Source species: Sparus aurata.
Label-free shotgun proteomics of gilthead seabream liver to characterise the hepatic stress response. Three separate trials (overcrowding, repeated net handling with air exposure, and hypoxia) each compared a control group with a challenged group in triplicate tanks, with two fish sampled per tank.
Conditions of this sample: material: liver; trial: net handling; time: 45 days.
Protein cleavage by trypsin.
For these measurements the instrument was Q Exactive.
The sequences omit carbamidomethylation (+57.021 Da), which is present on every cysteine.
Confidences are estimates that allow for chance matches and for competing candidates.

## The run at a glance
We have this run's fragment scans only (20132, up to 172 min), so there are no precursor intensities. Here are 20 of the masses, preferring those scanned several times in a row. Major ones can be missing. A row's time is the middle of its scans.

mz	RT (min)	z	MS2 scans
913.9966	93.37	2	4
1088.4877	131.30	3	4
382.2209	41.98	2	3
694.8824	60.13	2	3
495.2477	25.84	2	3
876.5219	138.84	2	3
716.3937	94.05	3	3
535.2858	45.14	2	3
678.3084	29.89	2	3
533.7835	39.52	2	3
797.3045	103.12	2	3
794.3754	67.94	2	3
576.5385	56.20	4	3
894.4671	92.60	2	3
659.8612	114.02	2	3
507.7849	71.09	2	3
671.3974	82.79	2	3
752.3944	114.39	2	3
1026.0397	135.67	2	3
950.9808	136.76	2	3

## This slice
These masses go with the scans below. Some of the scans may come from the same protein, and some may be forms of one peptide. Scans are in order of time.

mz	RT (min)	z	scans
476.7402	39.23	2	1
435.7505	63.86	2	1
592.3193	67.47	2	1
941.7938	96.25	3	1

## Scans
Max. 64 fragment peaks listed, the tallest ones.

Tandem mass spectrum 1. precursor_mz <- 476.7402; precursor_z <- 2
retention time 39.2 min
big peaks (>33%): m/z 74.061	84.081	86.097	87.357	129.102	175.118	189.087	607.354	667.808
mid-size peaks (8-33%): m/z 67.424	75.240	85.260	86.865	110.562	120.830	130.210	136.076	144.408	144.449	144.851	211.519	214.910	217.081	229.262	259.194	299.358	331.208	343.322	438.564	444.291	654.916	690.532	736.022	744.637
Candidate: TDEYLVGR, very high, 99%
Protein: DAB adaptor protein 2 (DAB2, A0A671XHX1)
Labelled peaks: 74.061 a1 | 86.097 imm L/I | 136.076 imm Y | 175.118 y1 | 189.087 a2 | 217.081 b2 | 331.208 y3 | 444.291 y4 | 607.354 y5

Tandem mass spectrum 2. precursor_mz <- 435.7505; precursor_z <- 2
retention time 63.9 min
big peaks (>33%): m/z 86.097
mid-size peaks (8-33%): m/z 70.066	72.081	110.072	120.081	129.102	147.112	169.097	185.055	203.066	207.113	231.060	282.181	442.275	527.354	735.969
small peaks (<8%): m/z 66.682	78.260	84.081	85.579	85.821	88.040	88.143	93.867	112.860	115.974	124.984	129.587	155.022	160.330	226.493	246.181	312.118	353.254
Candidate: DDIPALVK, moderate, 70%
Protein: Hydroxyacid-oxoacid transhydrogenase, mitochondrial (ADHFE1, A0A671TVC4), if the peptide is right
Labelled peaks: 70.066 imm P | 72.081 imm V | 84.081 imm K-NH3 | 86.097 imm L/I | 88.040 a1 | 129.102 y1-H2O | 147.112 y1 | 169.097 int PA | 203.066 a2 | 231.060 b2 | 246.181 y2 | 282.181 int IPA | 527.354 y5

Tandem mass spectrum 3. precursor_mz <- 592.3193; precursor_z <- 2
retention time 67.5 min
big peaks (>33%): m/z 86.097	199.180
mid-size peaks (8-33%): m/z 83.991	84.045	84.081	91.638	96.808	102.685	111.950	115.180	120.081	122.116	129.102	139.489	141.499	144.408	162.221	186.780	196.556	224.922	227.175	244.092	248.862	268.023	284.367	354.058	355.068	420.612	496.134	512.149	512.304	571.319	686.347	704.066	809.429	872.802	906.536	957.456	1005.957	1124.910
Candidate: LIGVDDVPEAR, high, 90%
Protein: DAB adaptor protein 2 (DAB2, A0A671XHX1)
Labelled peaks: 84.045 imm E-H2O | 86.097 imm L/I | 199.180 a2 | 227.175 b2 | 571.319 y5 | 686.347 y6 | 809.429 b8 | 957.456 y9

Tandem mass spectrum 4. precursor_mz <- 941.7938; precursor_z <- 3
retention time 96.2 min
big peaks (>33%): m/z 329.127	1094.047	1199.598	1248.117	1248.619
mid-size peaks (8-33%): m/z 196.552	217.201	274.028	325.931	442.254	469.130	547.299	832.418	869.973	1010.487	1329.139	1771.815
Candidate: APCPPNPINRPTYQGSNPISDVWSR, low, 60%
Protein: Hydroxyacid-oxoacid transhydrogenase, mitochondrial (ADHFE1, A0A671TVC4), if the peptide is right
Labelled peaks: 329.127 b3 | 547.299 y4 | 832.418 y22 3+ | 1094.047 y19 2+ | 1199.598 y21 2+ | 1248.117 y22 2+ | 1248.619 y22 2+ 13C

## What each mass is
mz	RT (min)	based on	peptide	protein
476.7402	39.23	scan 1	TDEYLVGR	DAB2
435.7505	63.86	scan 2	DDIPALVK (uncertain)	ADHFE1, if the peptide is right
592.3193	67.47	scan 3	LIGVDDVPEAR	DAB2
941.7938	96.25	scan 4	APCPPNPINRPTYQGSNPISDVWSR (uncertain)	ADHFE1, if the peptide is right

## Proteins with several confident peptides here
- Scans 1 and 3: 2 peptides of DAB adaptor protein 2 (DAB2, A0A671XHX1). These scans cover residues 50-57 and 69-79 of its 751 residues.